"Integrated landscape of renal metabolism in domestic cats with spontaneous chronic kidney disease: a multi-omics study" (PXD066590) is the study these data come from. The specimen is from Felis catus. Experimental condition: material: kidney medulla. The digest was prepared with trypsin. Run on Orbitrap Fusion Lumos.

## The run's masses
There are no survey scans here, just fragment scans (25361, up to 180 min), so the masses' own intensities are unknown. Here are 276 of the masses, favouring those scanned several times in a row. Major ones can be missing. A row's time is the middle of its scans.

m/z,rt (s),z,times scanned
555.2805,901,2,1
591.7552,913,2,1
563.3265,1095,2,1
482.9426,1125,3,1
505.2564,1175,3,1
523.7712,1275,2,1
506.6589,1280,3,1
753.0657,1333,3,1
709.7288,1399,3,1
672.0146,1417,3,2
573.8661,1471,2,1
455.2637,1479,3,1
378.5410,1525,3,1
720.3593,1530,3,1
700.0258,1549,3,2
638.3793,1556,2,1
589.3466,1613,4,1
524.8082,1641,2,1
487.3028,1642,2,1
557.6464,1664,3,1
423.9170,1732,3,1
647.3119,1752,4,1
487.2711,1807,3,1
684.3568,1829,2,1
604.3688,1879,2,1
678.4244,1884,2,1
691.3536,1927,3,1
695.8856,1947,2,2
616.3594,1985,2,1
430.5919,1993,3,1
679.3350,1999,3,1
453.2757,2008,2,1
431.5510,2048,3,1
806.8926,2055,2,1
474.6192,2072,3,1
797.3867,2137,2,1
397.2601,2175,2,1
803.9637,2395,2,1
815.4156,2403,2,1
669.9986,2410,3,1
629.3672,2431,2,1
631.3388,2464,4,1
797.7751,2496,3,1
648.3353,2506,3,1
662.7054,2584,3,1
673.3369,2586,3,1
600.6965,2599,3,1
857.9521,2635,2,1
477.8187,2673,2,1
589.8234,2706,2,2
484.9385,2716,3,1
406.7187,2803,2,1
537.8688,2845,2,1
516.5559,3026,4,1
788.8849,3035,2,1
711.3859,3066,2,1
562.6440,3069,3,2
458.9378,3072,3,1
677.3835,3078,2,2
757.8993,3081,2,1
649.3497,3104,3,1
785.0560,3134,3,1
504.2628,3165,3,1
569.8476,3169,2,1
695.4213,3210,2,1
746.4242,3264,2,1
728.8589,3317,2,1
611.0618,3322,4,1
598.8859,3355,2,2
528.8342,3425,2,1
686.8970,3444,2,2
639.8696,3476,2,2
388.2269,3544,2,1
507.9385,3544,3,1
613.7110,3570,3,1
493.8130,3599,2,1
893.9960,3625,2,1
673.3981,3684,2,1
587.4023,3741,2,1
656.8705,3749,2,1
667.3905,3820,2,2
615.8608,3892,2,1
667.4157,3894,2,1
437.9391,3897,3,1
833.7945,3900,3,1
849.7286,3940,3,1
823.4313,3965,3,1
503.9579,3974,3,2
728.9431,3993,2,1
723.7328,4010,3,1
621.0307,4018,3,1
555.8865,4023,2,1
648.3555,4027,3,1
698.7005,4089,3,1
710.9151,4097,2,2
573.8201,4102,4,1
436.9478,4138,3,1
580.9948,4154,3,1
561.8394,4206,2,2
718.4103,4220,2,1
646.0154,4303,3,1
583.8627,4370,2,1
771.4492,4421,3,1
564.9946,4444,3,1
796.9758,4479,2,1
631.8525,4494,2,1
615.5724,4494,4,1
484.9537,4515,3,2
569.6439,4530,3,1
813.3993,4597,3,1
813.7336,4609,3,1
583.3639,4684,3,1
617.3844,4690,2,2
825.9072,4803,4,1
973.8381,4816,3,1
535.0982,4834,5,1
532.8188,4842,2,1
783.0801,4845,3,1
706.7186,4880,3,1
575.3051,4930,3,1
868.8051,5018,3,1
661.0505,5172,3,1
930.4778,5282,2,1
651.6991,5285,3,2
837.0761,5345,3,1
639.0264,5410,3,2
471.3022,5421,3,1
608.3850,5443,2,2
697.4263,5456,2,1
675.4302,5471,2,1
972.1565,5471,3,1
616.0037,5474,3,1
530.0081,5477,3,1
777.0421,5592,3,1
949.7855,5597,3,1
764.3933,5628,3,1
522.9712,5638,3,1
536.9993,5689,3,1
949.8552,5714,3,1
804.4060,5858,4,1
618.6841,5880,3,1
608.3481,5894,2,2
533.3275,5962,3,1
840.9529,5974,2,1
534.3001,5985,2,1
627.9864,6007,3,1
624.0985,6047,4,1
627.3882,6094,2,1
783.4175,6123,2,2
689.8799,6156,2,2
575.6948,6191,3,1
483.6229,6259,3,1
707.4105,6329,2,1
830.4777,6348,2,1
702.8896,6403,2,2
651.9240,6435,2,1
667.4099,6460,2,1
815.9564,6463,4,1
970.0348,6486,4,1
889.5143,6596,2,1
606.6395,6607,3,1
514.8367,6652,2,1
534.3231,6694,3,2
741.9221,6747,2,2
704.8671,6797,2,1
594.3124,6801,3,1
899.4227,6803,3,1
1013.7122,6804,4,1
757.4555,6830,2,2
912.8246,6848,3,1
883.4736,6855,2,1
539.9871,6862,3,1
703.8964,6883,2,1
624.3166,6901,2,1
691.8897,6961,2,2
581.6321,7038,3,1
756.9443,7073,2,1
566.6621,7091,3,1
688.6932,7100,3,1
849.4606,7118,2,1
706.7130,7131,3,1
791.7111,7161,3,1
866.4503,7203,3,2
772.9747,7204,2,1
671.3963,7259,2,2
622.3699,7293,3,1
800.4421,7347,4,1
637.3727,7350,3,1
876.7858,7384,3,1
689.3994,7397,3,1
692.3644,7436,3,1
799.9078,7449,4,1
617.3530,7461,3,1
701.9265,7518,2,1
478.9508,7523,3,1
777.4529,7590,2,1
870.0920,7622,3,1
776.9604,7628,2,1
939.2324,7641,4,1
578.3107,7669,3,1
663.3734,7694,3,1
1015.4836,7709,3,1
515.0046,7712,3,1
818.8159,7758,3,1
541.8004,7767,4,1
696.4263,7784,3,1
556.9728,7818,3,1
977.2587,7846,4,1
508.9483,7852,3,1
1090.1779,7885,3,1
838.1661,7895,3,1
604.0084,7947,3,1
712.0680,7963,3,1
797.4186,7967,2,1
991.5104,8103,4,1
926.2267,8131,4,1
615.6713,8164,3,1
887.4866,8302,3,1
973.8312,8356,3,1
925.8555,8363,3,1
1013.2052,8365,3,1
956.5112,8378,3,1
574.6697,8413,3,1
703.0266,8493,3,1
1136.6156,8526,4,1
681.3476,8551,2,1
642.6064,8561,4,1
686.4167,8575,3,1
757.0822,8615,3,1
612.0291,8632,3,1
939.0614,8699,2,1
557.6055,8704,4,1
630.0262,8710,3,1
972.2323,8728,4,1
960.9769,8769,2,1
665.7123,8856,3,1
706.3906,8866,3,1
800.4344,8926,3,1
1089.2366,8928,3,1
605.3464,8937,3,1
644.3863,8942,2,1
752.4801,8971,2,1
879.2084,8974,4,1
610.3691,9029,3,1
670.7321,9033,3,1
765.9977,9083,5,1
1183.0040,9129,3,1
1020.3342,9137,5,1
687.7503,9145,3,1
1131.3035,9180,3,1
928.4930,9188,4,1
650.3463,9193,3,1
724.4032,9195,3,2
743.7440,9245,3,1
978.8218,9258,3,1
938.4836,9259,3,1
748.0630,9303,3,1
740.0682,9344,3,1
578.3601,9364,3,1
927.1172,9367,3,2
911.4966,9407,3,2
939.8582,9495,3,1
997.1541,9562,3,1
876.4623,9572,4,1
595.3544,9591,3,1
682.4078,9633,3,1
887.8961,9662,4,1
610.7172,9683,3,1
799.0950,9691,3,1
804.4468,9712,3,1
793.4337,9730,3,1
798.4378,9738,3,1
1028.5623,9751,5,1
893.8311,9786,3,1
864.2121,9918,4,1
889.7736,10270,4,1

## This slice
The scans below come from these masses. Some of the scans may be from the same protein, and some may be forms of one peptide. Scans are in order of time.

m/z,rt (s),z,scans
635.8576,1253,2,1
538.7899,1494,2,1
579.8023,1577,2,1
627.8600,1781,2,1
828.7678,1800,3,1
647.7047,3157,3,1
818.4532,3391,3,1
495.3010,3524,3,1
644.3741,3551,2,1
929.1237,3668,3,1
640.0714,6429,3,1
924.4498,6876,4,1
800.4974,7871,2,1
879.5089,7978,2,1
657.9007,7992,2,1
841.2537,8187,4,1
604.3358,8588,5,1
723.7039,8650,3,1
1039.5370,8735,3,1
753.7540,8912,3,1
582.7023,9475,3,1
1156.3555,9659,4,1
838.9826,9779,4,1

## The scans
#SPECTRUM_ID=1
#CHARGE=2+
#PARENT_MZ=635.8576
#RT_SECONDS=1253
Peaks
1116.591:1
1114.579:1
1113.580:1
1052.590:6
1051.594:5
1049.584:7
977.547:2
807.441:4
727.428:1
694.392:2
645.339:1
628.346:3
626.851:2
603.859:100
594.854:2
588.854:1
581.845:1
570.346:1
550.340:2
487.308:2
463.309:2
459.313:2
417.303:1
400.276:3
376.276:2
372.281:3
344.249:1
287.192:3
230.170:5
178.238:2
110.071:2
Annotated peaks: cleaved tag 230.17, b1 287.19, a2 372.28, y1 376.28, b2 400.28, a3 459.31, y2 463.31, b3 487.31, y3 550.34, b4-64 570.35, precursor-64(2+) 603.86, precursor-18(2+) 626.85, y6-64 807.44
Candidate peptides:
1. [TMT6plex]-GISM[Oxidation]SSSK[TMT6plex] 90%

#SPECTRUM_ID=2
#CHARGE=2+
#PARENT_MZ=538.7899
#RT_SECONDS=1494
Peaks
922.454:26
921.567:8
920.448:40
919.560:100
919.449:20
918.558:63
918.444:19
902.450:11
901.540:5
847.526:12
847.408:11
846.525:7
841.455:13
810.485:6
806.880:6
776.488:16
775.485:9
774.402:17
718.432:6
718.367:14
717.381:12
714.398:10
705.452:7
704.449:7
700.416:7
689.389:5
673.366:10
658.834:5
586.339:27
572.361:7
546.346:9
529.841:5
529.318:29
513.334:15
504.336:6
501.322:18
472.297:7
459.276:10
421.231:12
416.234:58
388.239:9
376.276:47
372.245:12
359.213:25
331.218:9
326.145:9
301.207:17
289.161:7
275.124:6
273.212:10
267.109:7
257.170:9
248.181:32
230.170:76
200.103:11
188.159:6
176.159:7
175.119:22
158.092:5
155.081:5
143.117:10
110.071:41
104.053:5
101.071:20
Annotated peaks: immonium Q 101.07, immonium M 104.05, y1-17 158.09, y1 175.12, cleaved tag 230.17, a1 331.22, b1 359.21, b2 472.30, b3 586.34, a4 689.39, b4 717.38, y6 718.37, b5 774.40
Candidate peptides:
1. [TMT6plex]-ELNMGQR 90%

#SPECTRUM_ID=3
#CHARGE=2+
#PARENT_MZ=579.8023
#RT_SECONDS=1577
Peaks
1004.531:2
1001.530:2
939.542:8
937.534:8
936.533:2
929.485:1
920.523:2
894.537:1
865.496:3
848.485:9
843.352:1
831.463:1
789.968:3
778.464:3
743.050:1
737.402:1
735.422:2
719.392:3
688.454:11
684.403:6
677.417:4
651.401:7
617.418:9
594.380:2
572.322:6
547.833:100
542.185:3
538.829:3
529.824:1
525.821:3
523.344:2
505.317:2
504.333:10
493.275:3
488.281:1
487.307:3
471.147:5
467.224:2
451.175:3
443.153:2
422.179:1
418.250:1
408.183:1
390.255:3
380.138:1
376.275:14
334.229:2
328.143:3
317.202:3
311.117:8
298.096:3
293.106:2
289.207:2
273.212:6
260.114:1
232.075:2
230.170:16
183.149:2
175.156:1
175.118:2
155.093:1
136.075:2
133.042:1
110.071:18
Annotated peaks: immonium H 110.07, immonium C(cam) 133.04, cleaved tag 230.17, b2-18 293.11, b2 311.12, y1 376.28, a3 443.15, b3 471.15, y2-17 487.31, y6(2+) 493.28, y2 504.33, b4 542.19, y3 617.42, y4 688.45, y5-17 831.46, y5 848.49
Candidate peptides:
1. [Acetyl]-MHC[Carbamidomethyl]AIQK[TMT6plex] 99%

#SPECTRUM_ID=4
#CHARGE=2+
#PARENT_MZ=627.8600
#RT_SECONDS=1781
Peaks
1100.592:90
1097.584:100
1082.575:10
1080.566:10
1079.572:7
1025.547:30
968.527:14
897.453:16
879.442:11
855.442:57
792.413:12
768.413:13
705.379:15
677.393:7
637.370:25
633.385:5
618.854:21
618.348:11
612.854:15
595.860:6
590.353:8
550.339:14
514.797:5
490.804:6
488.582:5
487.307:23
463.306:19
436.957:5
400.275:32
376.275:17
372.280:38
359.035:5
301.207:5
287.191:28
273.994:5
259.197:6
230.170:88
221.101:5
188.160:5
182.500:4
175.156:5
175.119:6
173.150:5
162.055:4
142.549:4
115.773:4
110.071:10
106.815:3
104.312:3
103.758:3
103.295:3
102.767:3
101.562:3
Against scan 1, the neutral mass is about 16.00 Da lighter. The peaks in common include scan 1's b1, b2, b3, y1, y2 and y3.
Annotated peaks: cleaved tag 230.17, a1 259.20, b1 287.19, a2 372.28, y1 376.28, b2 400.28, y2 463.31, b3 487.31, y3 550.34, a4 590.35, b4 618.35, precursor-18(2+) 618.85, y4 637.37, b5 705.38, y5 768.41, b6 792.41, y6 855.44, b7 879.44, y7 968.53
Candidate peptides:
1. [TMT6plex]-GISMSSSK[TMT6plex] 99%

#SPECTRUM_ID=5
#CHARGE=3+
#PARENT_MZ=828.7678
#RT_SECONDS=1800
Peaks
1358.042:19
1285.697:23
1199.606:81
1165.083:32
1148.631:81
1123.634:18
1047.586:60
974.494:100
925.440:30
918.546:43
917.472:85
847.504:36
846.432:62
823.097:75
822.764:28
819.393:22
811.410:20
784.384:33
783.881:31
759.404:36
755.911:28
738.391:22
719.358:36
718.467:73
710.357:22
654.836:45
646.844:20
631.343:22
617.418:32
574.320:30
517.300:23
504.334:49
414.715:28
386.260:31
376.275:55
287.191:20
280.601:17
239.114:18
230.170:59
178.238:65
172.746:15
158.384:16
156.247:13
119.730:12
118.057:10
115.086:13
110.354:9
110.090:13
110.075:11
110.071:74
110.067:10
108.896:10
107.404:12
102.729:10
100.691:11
Annotated peaks: immonium H 110.07, cleaved tag 230.17, HT internal 239.11, b1 287.19, y1 376.28, b2 386.26, y2 504.33, b3 517.30, b4 574.32, y3 617.42, b5 631.34, b13-18(2+) 710.36, y4 718.47, b13(2+) 719.36, y11(2+) 755.91, b6 759.40, b14(2+) 783.88, b14(2+) iso1 784.38, b15(2+) 819.39, precursor-18(3+) 822.76, precursor-17(3+) 823.10, b7 846.43, y5 847.50, b8 917.47, y6 918.55, b17-18(2+) 925.44, b9 974.49, y7 1047.59, y8 1148.63, b11 1199.61, y9 1285.70
Candidate peptides:
1. [TMT6plex]-GVMGGQSAGPQHTEAETIQK[TMT6plex] 99%

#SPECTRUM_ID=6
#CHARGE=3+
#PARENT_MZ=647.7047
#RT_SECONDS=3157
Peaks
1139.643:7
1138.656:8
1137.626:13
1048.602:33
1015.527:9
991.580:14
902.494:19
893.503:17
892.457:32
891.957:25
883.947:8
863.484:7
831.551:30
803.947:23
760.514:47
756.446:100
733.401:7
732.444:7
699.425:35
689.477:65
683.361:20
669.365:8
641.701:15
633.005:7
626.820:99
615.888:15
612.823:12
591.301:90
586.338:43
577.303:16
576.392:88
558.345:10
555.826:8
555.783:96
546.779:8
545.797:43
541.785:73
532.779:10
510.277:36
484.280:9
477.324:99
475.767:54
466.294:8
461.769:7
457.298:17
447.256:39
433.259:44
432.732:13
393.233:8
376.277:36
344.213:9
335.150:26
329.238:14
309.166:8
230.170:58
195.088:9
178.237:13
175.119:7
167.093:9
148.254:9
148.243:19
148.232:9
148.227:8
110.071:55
Annotated peaks: immonium H 110.07, GH-28 internal 167.09, GH internal 195.09, cleaved tag 230.17, b1 329.24, y1 376.28, b6(2+) 447.26, b2 457.30, b7(2+) 475.77, y2 477.32, b8-18(2+) 546.78, b8(2+) 555.78, a3 558.35, y3 576.39, b3 586.34, b9(2+) 591.30, b10(2+) 626.82, precursor-18(3+) 641.70, b11(2+) 683.36, y4 689.48, b4 699.43, b5 756.45, y5 760.51, y6 831.55, b6 893.50, y7 991.58, y8 1048.60
Candidate peptides:
1. [TMT6plex]-VQELGHGC[Carbamidomethyl]AALVTK[TMT6plex] 99%

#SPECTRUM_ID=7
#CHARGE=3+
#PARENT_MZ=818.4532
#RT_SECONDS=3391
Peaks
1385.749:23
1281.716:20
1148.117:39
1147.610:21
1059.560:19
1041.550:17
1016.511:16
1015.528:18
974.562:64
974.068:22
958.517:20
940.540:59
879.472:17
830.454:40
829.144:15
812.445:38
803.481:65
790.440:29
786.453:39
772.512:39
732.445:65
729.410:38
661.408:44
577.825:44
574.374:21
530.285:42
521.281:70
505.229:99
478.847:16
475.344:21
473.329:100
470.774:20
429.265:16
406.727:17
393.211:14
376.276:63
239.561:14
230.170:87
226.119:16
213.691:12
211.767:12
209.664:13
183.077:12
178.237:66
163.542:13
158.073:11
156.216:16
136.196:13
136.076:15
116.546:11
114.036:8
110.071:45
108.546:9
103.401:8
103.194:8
Annotated peaks: immonium H 110.07, cleaved tag 230.17, y1 376.28, b2 429.27, y7(2+) 470.77, y2 473.33, y3 574.37, y4 661.41, b6 729.41, y5 732.45, y6-17 786.45, y6 803.48, y14(2+) 812.45, b7 830.45, y7 940.54, b8 958.52, b9-18 1041.55, b9 1059.56, y11 1281.72, b13 1385.75
Candidate peptides:
1. [TMT6plex]-QAAASATQTIAAAQHAASTPK[TMT6plex] 99%

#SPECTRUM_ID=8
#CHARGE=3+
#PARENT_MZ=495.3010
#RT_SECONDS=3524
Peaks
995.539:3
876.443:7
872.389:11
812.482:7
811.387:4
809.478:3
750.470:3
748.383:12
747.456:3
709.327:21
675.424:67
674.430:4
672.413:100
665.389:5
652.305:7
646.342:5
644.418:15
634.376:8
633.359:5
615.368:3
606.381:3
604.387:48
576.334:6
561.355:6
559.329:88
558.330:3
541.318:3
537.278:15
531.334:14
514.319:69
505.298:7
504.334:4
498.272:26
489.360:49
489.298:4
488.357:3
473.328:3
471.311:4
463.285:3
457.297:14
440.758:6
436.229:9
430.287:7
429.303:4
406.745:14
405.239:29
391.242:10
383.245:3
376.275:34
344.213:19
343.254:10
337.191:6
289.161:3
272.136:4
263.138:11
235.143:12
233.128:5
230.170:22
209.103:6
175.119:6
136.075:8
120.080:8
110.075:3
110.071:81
Annotated peaks: immonium H 110.07, HA internal 209.10, cleaved tag 230.17, b1 343.25, y1 376.28, b5(2+) 405.24, y5(2+) 406.75, b2 430.29, b6(2+) 440.76, y6(2+) 463.29, precursor-18(3+) 489.30, y2 489.36, b7(2+) 498.27, a3 531.33, b3-18 541.32, b3 559.33, y3 604.39, a4 644.42, b4 672.41, y4 675.42, b5 809.48, y5 812.48, b7 995.54
Candidate peptides:
1. [TMT6plex]-LSELHADLK[TMT6plex] 99%

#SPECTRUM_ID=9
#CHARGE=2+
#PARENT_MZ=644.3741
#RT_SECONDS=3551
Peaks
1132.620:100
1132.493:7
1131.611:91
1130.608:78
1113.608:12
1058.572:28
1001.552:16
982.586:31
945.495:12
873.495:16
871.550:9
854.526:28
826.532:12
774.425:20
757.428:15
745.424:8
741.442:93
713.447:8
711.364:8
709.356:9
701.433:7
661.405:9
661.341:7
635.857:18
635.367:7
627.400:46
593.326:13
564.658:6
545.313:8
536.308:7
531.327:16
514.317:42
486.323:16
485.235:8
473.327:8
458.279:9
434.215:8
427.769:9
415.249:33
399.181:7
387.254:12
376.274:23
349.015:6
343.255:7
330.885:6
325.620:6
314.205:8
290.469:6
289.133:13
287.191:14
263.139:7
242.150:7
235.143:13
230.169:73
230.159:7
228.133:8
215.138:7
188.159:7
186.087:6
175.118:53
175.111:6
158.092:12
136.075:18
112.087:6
Annotated peaks: immonium R-17 112.09, y1-17 158.09, y1 175.12, QV internal 228.13, cleaved tag 230.17, IQ internal 242.15, b1 287.19, y2-17 289.13, a2 387.25, b2 415.25, y3 434.22, a3 486.32, b3 514.32, b4 627.40, precursor-18(2+) 635.37, precursor-17(2+) 635.86, y5 661.34, a5 713.45, b5 741.44, y6 774.43, a6 826.53, b6 854.53, y7 873.50, b7 982.59, y8 1001.55
Candidate peptides:
1. [TMT6plex]-GQVLNIQMR 99%

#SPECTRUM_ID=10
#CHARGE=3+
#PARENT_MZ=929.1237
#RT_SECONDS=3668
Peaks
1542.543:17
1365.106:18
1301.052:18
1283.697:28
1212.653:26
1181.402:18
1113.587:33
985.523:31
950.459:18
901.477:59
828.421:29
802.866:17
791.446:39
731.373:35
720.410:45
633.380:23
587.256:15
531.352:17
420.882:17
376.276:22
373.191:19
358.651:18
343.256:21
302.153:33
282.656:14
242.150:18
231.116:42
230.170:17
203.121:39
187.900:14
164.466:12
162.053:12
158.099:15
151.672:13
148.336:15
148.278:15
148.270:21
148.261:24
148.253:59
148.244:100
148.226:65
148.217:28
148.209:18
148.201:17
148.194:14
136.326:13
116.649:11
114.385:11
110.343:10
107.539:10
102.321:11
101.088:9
Annotated peaks: a2 203.12, cleaved tag 230.17, b2 231.12, VAA internal 242.15, b3 302.15, b4 373.19, y1 376.28, y3 633.38, y4 720.41, y5 791.45, y16(2+) 950.46, y7 985.52, y8 1113.59, y9 1212.65, y10 1283.70
Candidate peptides:
1. MVAAATNNLC[Carbamidomethyl]EAANAAVQGHASQEK[TMT6plex] 99%

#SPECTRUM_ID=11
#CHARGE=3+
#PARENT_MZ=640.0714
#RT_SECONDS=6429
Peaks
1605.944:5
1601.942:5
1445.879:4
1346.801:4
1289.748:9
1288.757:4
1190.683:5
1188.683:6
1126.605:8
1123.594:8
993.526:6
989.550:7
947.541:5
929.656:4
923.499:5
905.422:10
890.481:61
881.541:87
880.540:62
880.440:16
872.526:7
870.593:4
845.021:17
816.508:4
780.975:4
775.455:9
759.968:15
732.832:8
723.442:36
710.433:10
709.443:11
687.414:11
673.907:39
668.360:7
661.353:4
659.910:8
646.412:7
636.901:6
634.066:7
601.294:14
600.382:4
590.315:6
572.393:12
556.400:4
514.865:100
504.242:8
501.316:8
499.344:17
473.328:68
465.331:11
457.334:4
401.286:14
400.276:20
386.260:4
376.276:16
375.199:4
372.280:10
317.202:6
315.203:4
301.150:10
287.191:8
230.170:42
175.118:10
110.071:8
Annotated peaks: cleaved tag 230.17, b1 287.19, a2 372.28, y1 376.28, b2 400.28, VK[TMT6plex] internal 457.33, y4(2+) 465.33, y2 473.33, b3 499.34, y5(2+) 514.87, VK[TMT6plex]V internal 556.40, y3 572.39, precursor-18(3+) 634.07, y7(2+) 636.90, b4 646.41, b8(2+) 673.91, y8(2+) 710.43, b9(2+) 723.44, y9(2+) 759.97, b5 775.46, y10(2+) 816.51, b6 890.48, y4 929.66, b7 989.55, b8 1346.80, b9 1445.88
Candidate peptides:
1. [TMT6plex]-GIVFEDVK[TMT6plex]VPK[TMT6plex] 99%
Probable co-eluting peptide: [TMT6plex]-QFYPDLIR (2+, m/z 640.86): y1 175.12, y3 401.29, b3 668.36, b5 880.44, y7 923.50, b6 993.53

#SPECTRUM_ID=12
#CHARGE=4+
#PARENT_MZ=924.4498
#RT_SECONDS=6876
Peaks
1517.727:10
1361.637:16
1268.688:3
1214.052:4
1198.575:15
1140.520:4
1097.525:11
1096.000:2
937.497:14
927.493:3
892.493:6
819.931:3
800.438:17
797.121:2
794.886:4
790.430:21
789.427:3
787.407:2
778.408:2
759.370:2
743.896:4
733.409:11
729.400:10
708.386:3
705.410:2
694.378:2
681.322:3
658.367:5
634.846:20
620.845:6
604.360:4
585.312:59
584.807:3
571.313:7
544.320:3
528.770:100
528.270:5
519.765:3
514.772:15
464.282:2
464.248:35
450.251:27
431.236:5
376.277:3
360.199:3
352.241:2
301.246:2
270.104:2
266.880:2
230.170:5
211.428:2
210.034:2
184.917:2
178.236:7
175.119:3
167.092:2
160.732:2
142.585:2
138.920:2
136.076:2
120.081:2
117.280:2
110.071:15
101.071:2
Annotated peaks: immonium Q 101.07, immonium H 110.07, immonium F 120.08, immonium Y 136.08, y1 175.12, cleaved tag 230.17, a1 301.25, y3 360.20, y4 431.24, b6(2+) 464.25, b7-18(2+) 519.77, b7(2+) 528.77, y5 544.32, b8(2+) 585.31, b3 604.36, b9(2+) 634.85, y6 658.37, y12(2+) 681.32, a4 705.41, b10(2+) 708.39, y7 729.40, b4 733.41, b11(2+) 743.90, y14(2+) 759.37, b12-18(2+) 778.41, b12(2+) 787.41, b5 790.43, y15(2+) 794.89, y8 800.44, b6 927.49, y9 937.50, y21-18(2+) 1096.00, y10 1097.53, y22(2+) 1140.52, y11 1198.58, y23(2+) 1214.05, b9 1268.69, y12 1361.64, y14 1517.73
Candidate peptides:
1. [TMT6plex]-VFQEGHELVFASTTESDAGVYTC[Carbamidomethyl]HAANLAGQR 99%

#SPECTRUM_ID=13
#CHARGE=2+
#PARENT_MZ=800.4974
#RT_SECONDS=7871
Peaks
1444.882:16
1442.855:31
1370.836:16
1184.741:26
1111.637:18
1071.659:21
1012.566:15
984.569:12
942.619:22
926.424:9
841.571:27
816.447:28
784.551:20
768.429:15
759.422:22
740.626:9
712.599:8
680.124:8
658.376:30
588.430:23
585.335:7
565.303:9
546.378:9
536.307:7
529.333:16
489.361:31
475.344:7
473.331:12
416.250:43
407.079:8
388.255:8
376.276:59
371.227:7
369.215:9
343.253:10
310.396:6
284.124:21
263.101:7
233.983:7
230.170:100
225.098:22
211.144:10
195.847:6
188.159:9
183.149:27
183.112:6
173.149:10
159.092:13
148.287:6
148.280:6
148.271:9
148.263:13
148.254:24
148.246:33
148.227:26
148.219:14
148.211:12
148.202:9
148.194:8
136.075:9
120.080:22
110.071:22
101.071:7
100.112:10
Annotated peaks: immonium W 159.09, cleaved tag 230.17, y1 376.28, a1 388.26, b1 416.25, y2 489.36, b2 529.33, y3 588.43, b3 658.38, b4 759.42, y5 784.55, b5 816.45, y6 841.57, y7 942.62, a7 984.57, b7 1012.57, y8 1071.66, b8 1111.64, y9 1184.74
Candidate peptides:
1. [TMT6plex]-WIETGPVVLK[TMT6plex] 99%

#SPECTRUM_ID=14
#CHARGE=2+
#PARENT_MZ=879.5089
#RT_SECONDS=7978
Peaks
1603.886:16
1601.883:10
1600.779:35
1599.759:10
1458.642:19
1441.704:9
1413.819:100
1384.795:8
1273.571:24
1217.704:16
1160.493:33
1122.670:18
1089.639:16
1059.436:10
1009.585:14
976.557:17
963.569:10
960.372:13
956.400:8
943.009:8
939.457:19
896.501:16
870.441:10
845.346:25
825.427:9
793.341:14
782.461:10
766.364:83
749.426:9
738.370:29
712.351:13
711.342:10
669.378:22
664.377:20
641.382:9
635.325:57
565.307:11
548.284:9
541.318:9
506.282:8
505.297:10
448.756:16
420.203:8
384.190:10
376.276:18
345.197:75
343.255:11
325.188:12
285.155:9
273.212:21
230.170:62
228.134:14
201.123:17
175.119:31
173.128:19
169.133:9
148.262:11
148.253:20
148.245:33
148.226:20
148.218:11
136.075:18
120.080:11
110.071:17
Annotated peaks: immonium Y 136.08, y1 175.12, cleaved tag 230.17, PVQ internal 325.19, b1 345.20, b3 541.32, a4 641.38, b4 669.38, y6 749.43, b5 782.46, b6 896.50, y8 976.56, b7 1009.59, y9 1089.64, b8 1122.67, y10 1217.70, b10 1384.80, y12 1413.82
Candidate peptides:
1. [TMT6plex]-DPVQLNLLYVQAR 99%

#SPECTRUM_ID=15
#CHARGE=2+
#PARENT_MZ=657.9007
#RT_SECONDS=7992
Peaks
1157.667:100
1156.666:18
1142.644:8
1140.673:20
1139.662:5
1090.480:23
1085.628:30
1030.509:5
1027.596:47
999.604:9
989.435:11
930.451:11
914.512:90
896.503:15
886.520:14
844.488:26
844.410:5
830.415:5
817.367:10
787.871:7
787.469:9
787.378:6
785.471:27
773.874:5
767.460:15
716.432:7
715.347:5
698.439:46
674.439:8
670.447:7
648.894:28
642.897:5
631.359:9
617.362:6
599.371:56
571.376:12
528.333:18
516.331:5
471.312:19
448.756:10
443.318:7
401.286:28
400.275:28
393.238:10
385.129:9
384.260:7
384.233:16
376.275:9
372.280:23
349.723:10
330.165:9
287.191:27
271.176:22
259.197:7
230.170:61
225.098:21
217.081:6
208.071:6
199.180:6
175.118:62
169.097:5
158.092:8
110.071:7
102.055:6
Annotated peaks: immonium E 102.06, y1-17 158.09, y1 175.12, SE internal 217.08, cleaved tag 230.17, a1 259.20, y2-17 271.18, b1 287.19, SEL internal 330.17, a2 372.28, y3-17 384.26, b2 400.28, y3 401.29, a3 443.32, b3 471.31, b4 528.33, a5 571.38, b5 599.37, y5 617.36, precursor-18(2+) 648.89, a6 670.45, b6 698.44, y6 716.43, b7-18 767.46, b7 785.47, y7 787.47, y8 844.49, a8 886.52, b8-18 896.50, b8 914.51, a9 999.60, b9 1027.60, b10 1140.67
Candidate peptides:
1. [TMT6plex]-GLAGAVSELLR 99%

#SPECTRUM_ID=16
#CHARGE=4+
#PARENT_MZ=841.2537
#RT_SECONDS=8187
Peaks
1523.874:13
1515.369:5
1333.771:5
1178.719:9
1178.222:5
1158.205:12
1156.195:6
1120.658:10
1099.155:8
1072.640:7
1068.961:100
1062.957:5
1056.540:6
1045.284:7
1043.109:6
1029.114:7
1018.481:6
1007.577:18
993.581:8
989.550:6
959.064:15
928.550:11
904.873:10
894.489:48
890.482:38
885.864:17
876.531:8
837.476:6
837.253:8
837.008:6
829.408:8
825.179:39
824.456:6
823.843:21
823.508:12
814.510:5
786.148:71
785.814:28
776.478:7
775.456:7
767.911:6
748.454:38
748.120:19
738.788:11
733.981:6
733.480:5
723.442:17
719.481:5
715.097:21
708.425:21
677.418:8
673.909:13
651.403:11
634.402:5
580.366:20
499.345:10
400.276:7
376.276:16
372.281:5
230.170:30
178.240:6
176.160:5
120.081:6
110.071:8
Compared with scan 11, this peptide measures about 1443.79 Da heavier. The peaks in common include scan 11's b2, b3, b5, b6, b7, b8(2+), b9(2+) and y1.
Annotated peaks: immonium F 120.08, cleaved tag 230.17, a2 372.28, y1 376.28, b2 400.28, b3 499.35, y3 580.37, y4 651.40, b8(2+) 673.91, y5 708.43, b13(3+) 715.10, b9(2+) 723.44, b14(3+) 748.12, b14(3+) iso1 748.45, b5 775.46, b15(3+) 785.81, b15(3+) iso1 786.15, b16(3+) 823.51, b16(3+) iso1 823.84, b6 890.48, y7 894.49, y14(2+) 959.06, b7 989.55, y8 1007.58, y9 1120.66, b15(2+) 1178.22, y16-17(2+) 1178.72, y11 1333.77
Candidate peptides:
1. [TMT6plex]-GIVFEDVK[TMT6plex]VPK[TMT6plex]ENVLIGEGAGFK[TMT6plex] 99%

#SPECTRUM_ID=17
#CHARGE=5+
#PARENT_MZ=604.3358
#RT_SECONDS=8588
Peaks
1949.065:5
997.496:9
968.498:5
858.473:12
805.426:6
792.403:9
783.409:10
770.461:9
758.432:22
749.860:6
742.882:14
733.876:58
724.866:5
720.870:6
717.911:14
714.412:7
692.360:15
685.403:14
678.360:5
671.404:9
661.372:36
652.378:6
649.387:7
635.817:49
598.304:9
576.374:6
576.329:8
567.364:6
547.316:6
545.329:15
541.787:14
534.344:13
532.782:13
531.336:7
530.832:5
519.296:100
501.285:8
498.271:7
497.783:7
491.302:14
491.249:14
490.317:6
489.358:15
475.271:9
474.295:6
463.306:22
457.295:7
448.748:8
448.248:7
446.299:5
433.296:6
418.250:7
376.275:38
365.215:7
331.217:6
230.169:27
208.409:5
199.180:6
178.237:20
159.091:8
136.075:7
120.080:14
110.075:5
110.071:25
Annotated peaks: immonium H 110.07, cleaved tag 230.17, a1 331.22, y8(3+) 365.22, y1 376.28, y6(2+) 448.25, y2 463.31, y7(2+) 497.78, b7(2+) 498.27, b8-18(2+) 532.78, y3 534.34, b8(2+) 541.79, y8(2+) 547.32, b9-18(2+) 598.30, b10(2+) 635.82, y10(2+) 661.37, y4 671.40, b11(2+) 692.36, y11(2+) 717.91, b12-18(2+) 733.88, b12(2+) 742.88, y5 758.43, b13-18(2+) 783.41, b6 858.47
Candidate peptides:
1. [TMT6plex]-ELVDTAHSMGITVLLDVVHSHASK[TMT6plex] 99%

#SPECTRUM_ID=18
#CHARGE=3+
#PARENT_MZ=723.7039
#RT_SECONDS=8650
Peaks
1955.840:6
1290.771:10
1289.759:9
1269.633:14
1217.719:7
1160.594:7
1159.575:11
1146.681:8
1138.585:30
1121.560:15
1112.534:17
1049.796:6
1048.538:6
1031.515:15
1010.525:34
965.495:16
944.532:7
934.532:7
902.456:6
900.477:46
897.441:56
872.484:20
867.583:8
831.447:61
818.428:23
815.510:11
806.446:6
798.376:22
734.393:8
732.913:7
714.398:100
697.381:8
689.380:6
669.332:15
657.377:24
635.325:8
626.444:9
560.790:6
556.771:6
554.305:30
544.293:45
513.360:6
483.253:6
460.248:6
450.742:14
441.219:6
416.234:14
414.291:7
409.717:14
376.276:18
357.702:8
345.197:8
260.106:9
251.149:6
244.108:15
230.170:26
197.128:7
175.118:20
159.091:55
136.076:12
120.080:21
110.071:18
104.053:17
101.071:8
Annotated peaks: immonium Q 101.07, immonium M 104.05, immonium H 110.07, immonium W 159.09, y1 175.12, cleaved tag 230.17, GW internal 244.11, LH internal 251.15, MQ internal 260.11, b1 345.20, b2 416.23, y3 441.22, b3 544.29, y4 554.31, y9-18(2+) 560.79, b4 657.38, y5 669.33, b5 714.40, y6 798.38, a6 872.48, y7 897.44, b6 900.48, y8 1010.53, b7 1031.52, y9-17 1121.56, y9 1138.59, b8 1159.58, y10 1269.63
Candidate peptides:
1. [TMT6plex]-DAQIGWMQIVEDLHER 99%

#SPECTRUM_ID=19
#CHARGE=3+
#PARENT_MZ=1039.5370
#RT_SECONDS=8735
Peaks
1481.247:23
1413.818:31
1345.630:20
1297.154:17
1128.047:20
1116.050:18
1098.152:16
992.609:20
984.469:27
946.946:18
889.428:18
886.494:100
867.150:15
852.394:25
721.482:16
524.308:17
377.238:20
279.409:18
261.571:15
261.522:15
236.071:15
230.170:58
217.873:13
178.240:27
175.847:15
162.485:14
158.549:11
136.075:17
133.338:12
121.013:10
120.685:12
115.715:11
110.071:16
Annotated peaks: immonium Y 136.08, cleaved tag 230.17, b1 377.24, b2 524.31, b12(2+) 852.39, y15(2+) 886.49, b5 889.43, b17(2+) 1128.05, y22(2+) 1297.15, b9 1345.63, y12 1413.82
Candidate peptides:
1. [TMT6plex]-FFYSDQNVDSRDPVQLNLLYVQAR 90%

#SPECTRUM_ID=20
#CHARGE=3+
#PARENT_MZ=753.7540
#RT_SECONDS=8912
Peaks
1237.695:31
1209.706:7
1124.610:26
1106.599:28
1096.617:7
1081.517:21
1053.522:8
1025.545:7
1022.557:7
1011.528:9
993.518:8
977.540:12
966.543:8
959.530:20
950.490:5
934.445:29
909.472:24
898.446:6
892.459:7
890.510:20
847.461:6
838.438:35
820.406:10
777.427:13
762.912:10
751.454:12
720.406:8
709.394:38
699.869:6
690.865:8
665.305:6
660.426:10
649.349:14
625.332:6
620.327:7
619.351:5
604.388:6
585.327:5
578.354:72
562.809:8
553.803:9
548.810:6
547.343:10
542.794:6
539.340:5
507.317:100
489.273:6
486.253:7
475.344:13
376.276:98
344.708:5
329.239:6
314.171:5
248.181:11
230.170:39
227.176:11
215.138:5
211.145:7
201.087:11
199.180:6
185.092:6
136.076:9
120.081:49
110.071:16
Annotated peaks: immonium H 110.07, immonium F 120.08, a2 199.18, AE internal 201.09, b2 227.18, cleaved tag 230.17, LAE internal 314.17, y1 376.28, b9(2+) 489.27, y2 507.32, b10-18(2+) 553.80, b10(2+) 562.81, y3 578.35, b11(2+) 619.35, y4 709.39, b6 720.41, b7 777.43, y5 838.44, b8 890.51, y6 909.47, b9-18 959.53, b9 977.54, y7 1022.56, a10 1096.62, b10-18 1106.60, b10 1124.61, a11 1209.71, b11 1237.70
Candidate peptides:
1. LLVEHQGISFLLAEMAMK[TMT6plex] 99%

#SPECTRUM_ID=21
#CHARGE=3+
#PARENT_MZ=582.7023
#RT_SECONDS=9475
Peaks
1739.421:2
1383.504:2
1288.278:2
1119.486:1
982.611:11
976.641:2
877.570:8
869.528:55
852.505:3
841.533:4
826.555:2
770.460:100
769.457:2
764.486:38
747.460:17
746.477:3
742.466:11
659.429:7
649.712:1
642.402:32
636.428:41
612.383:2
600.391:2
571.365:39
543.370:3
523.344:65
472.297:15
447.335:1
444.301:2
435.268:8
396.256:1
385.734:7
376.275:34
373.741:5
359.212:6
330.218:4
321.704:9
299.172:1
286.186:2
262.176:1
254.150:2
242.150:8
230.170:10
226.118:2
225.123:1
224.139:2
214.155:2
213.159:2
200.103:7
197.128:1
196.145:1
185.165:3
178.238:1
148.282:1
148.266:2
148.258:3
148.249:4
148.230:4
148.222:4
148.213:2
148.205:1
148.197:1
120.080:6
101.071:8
Annotated peaks: immonium Q 101.07, immonium F 120.08, IV-28 internal 185.17, AQ internal 200.10, IV internal 213.16, IQ-28 internal 214.16, cleaved tag 230.17, IQ internal 242.15, y2(2+) 262.18, VAQ internal 299.17, b1 359.21, y1 376.28, a2 444.30, b2 472.30, y2 523.34, a3 543.37, b3 571.37, y3 636.43, b4 642.40, a5 742.47, y4-18 746.48, y4-17 747.46, y4 764.49, b5 770.46, a6 841.53, b6-17 852.51, b6 869.53, y5 877.57, y6 976.64, b7 982.61
Candidate peptides:
1. [TMT6plex]-EIVAQVIQLFK[TMT6plex] 99%

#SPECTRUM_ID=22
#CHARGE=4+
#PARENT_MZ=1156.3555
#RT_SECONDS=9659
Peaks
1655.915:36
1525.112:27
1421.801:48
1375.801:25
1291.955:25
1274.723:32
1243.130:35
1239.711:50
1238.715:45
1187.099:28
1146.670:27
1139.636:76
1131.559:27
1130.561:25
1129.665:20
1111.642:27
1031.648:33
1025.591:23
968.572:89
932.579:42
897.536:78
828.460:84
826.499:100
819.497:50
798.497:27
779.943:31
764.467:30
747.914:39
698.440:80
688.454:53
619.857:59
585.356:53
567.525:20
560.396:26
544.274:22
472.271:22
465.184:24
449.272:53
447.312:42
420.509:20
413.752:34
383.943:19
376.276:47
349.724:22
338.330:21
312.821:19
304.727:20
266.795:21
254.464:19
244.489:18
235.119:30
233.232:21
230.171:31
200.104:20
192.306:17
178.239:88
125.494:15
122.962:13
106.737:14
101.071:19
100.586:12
Annotated peaks: immonium Q 101.07, QA internal 200.10, cleaved tag 230.17, PH internal 235.12, y1 376.28, y2 447.31, b2 472.27, y3 560.40, b3 585.36, y4 688.45, b4 698.44, y5 819.50, b5 826.50, y12(2+) 828.46, b6 897.54, y6 932.58, b7 968.57, b8 1025.59, y7 1031.65, a9 1111.64, y18(2+) 1130.56, b9 1139.64, y8 1146.67, y19(2+) 1187.10, b10 1238.72, b10 iso1 1239.71, y9 1274.72, y10 1421.80, y12 1655.92
Candidate peptides:
1. [TMT6plex]-QNLLQAAGNVGQASGELLQQIGESDTDPHFQDVLMQLAK[TMT6plex] 99%

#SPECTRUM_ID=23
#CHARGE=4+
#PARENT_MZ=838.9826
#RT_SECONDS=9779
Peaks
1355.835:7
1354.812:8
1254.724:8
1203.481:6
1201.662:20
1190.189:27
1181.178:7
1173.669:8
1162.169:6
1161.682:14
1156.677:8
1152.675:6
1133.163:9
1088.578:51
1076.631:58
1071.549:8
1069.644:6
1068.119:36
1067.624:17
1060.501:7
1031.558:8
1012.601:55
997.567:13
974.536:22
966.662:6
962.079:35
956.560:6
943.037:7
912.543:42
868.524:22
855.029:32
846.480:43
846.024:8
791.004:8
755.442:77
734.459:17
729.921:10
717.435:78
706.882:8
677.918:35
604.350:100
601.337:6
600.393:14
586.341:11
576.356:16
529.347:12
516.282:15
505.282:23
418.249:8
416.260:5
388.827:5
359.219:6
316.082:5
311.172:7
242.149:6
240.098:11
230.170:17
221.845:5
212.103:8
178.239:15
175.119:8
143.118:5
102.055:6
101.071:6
Annotated peaks: immonium Q 101.07, immonium E 102.06, y1 175.12, cleaved tag 230.17, IQ internal 242.15, y3 416.26, b2 418.25, b3 505.28, y4 529.35, a4 576.36, b4-18 586.34, IK[TMT6plex]E internal 600.39, b4 604.35, y9(2+) 677.92, b5 717.44, y10(2+) 734.46, y6 755.44, y11(2+) 791.00, y12-18(2+) 846.02, b6 846.48, y12(2+) 855.03, y7 868.52, y13(2+) 912.54, y14(2+) 962.08, b7 974.54, y8 997.57, y15(2+) 1012.60, b8 1031.56, y16-18(2+) 1067.62, y16-17(2+) 1068.12, b9-17 1071.55, y16(2+) 1076.63, b9 1088.58, y17(2+) 1133.16, y18-18(2+) 1152.68, y18(2+) 1161.68, a10 1173.67, y19-18(2+) 1181.18, y19(2+) 1190.19, b10 1201.66
Candidate peptides:
1. [TMT6plex]-STSVIEQGGIQTVDQLIK[TMT6plex]ELPELLQR 99%

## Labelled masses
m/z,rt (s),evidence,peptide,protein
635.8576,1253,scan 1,[TMT6plex]-GISM[Oxidation]SSSK[TMT6plex],TLN1
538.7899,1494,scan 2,[TMT6plex]-ELNMGQR,ALDH1A3
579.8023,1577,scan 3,[Acetyl]-MHC[Carbamidomethyl]AIQK[TMT6plex],BBOX1
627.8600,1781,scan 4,[TMT6plex]-GISMSSSK[TMT6plex],TLN1
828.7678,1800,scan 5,[TMT6plex]-GVMGGQSAGPQHTEAETIQK[TMT6plex],USO1
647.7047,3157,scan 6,[TMT6plex]-VQELGHGC[Carbamidomethyl]AALVTK[TMT6plex],TLN1
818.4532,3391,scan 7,[TMT6plex]-QAAASATQTIAAAQHAASTPK[TMT6plex],TLN1
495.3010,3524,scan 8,[TMT6plex]-LSELHADLK[TMT6plex],LRPAP1
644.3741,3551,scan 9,[TMT6plex]-GQVLNIQMR,SSB
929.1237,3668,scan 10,MVAAATNNLC[Carbamidomethyl]EAANAAVQGHASQEK[TMT6plex],TLN1
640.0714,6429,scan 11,[TMT6plex]-GIVFEDVK[TMT6plex]VPK[TMT6plex],ALDH1A3
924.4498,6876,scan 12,[TMT6plex]-VFQEGHELVFASTTESDAGVYTC[Carbamidomethyl]HAANLAGQR,PTK7
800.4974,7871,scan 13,[TMT6plex]-WIETGPVVLK[TMT6plex],PTK7
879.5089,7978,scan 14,[TMT6plex]-DPVQLNLLYVQAR,TLN1
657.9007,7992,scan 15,[TMT6plex]-GLAGAVSELLR,TLN1
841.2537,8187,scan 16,[TMT6plex]-GIVFEDVK[TMT6plex]VPK[TMT6plex]ENVLIGEGAGFK[TMT6plex],ALDH1A3
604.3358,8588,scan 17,[TMT6plex]-ELVDTAHSMGITVLLDVVHSHASK[TMT6plex],GBE1
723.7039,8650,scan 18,[TMT6plex]-DAQIGWMQIVEDLHER,RAB3GAP2
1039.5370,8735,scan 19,[TMT6plex]-FFYSDQNVDSRDPVQLNLLYVQAR,TLN1
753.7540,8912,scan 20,LLVEHQGISFLLAEMAMK[TMT6plex],ALDH1A3
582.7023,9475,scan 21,[TMT6plex]-EIVAQVIQLFK[TMT6plex],HYKK
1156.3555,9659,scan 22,[TMT6plex]-QNLLQAAGNVGQASGELLQQIGESDTDPHFQDVLMQLAK[TMT6plex],TLN1
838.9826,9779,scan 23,[TMT6plex]-STSVIEQGGIQTVDQLIK[TMT6plex]ELPELLQR,PDCD6IP

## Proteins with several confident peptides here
- Scans 1, 4, 6, 7, 10, 14, 15, 19 and 22: 8 peptides of Talin 1 (TLN1, A0ABI7X3T2). These scans cover residues 197-220, 614-624, 635-673, 923-943, 1307-1314, 1920-1933 and 2399-2423 of its 2541 residues.
- Scans 2, 11, 16 and 20: 4 peptides of Medium-chain specific acyl-CoA dehydrogenase, mitochondrial (ALDH1A3, A0ABI7Y1A1). These scans cover residues 297-303, 309-331 and 372-389 of its 481 residues.
- Scans 12 and 13: 2 peptides of Protein tyrosine kinase 7 (inactive) (PTK7, A0ABI8AJ83). These scans cover residues 123-132 and 369-400 of its 1070 residues.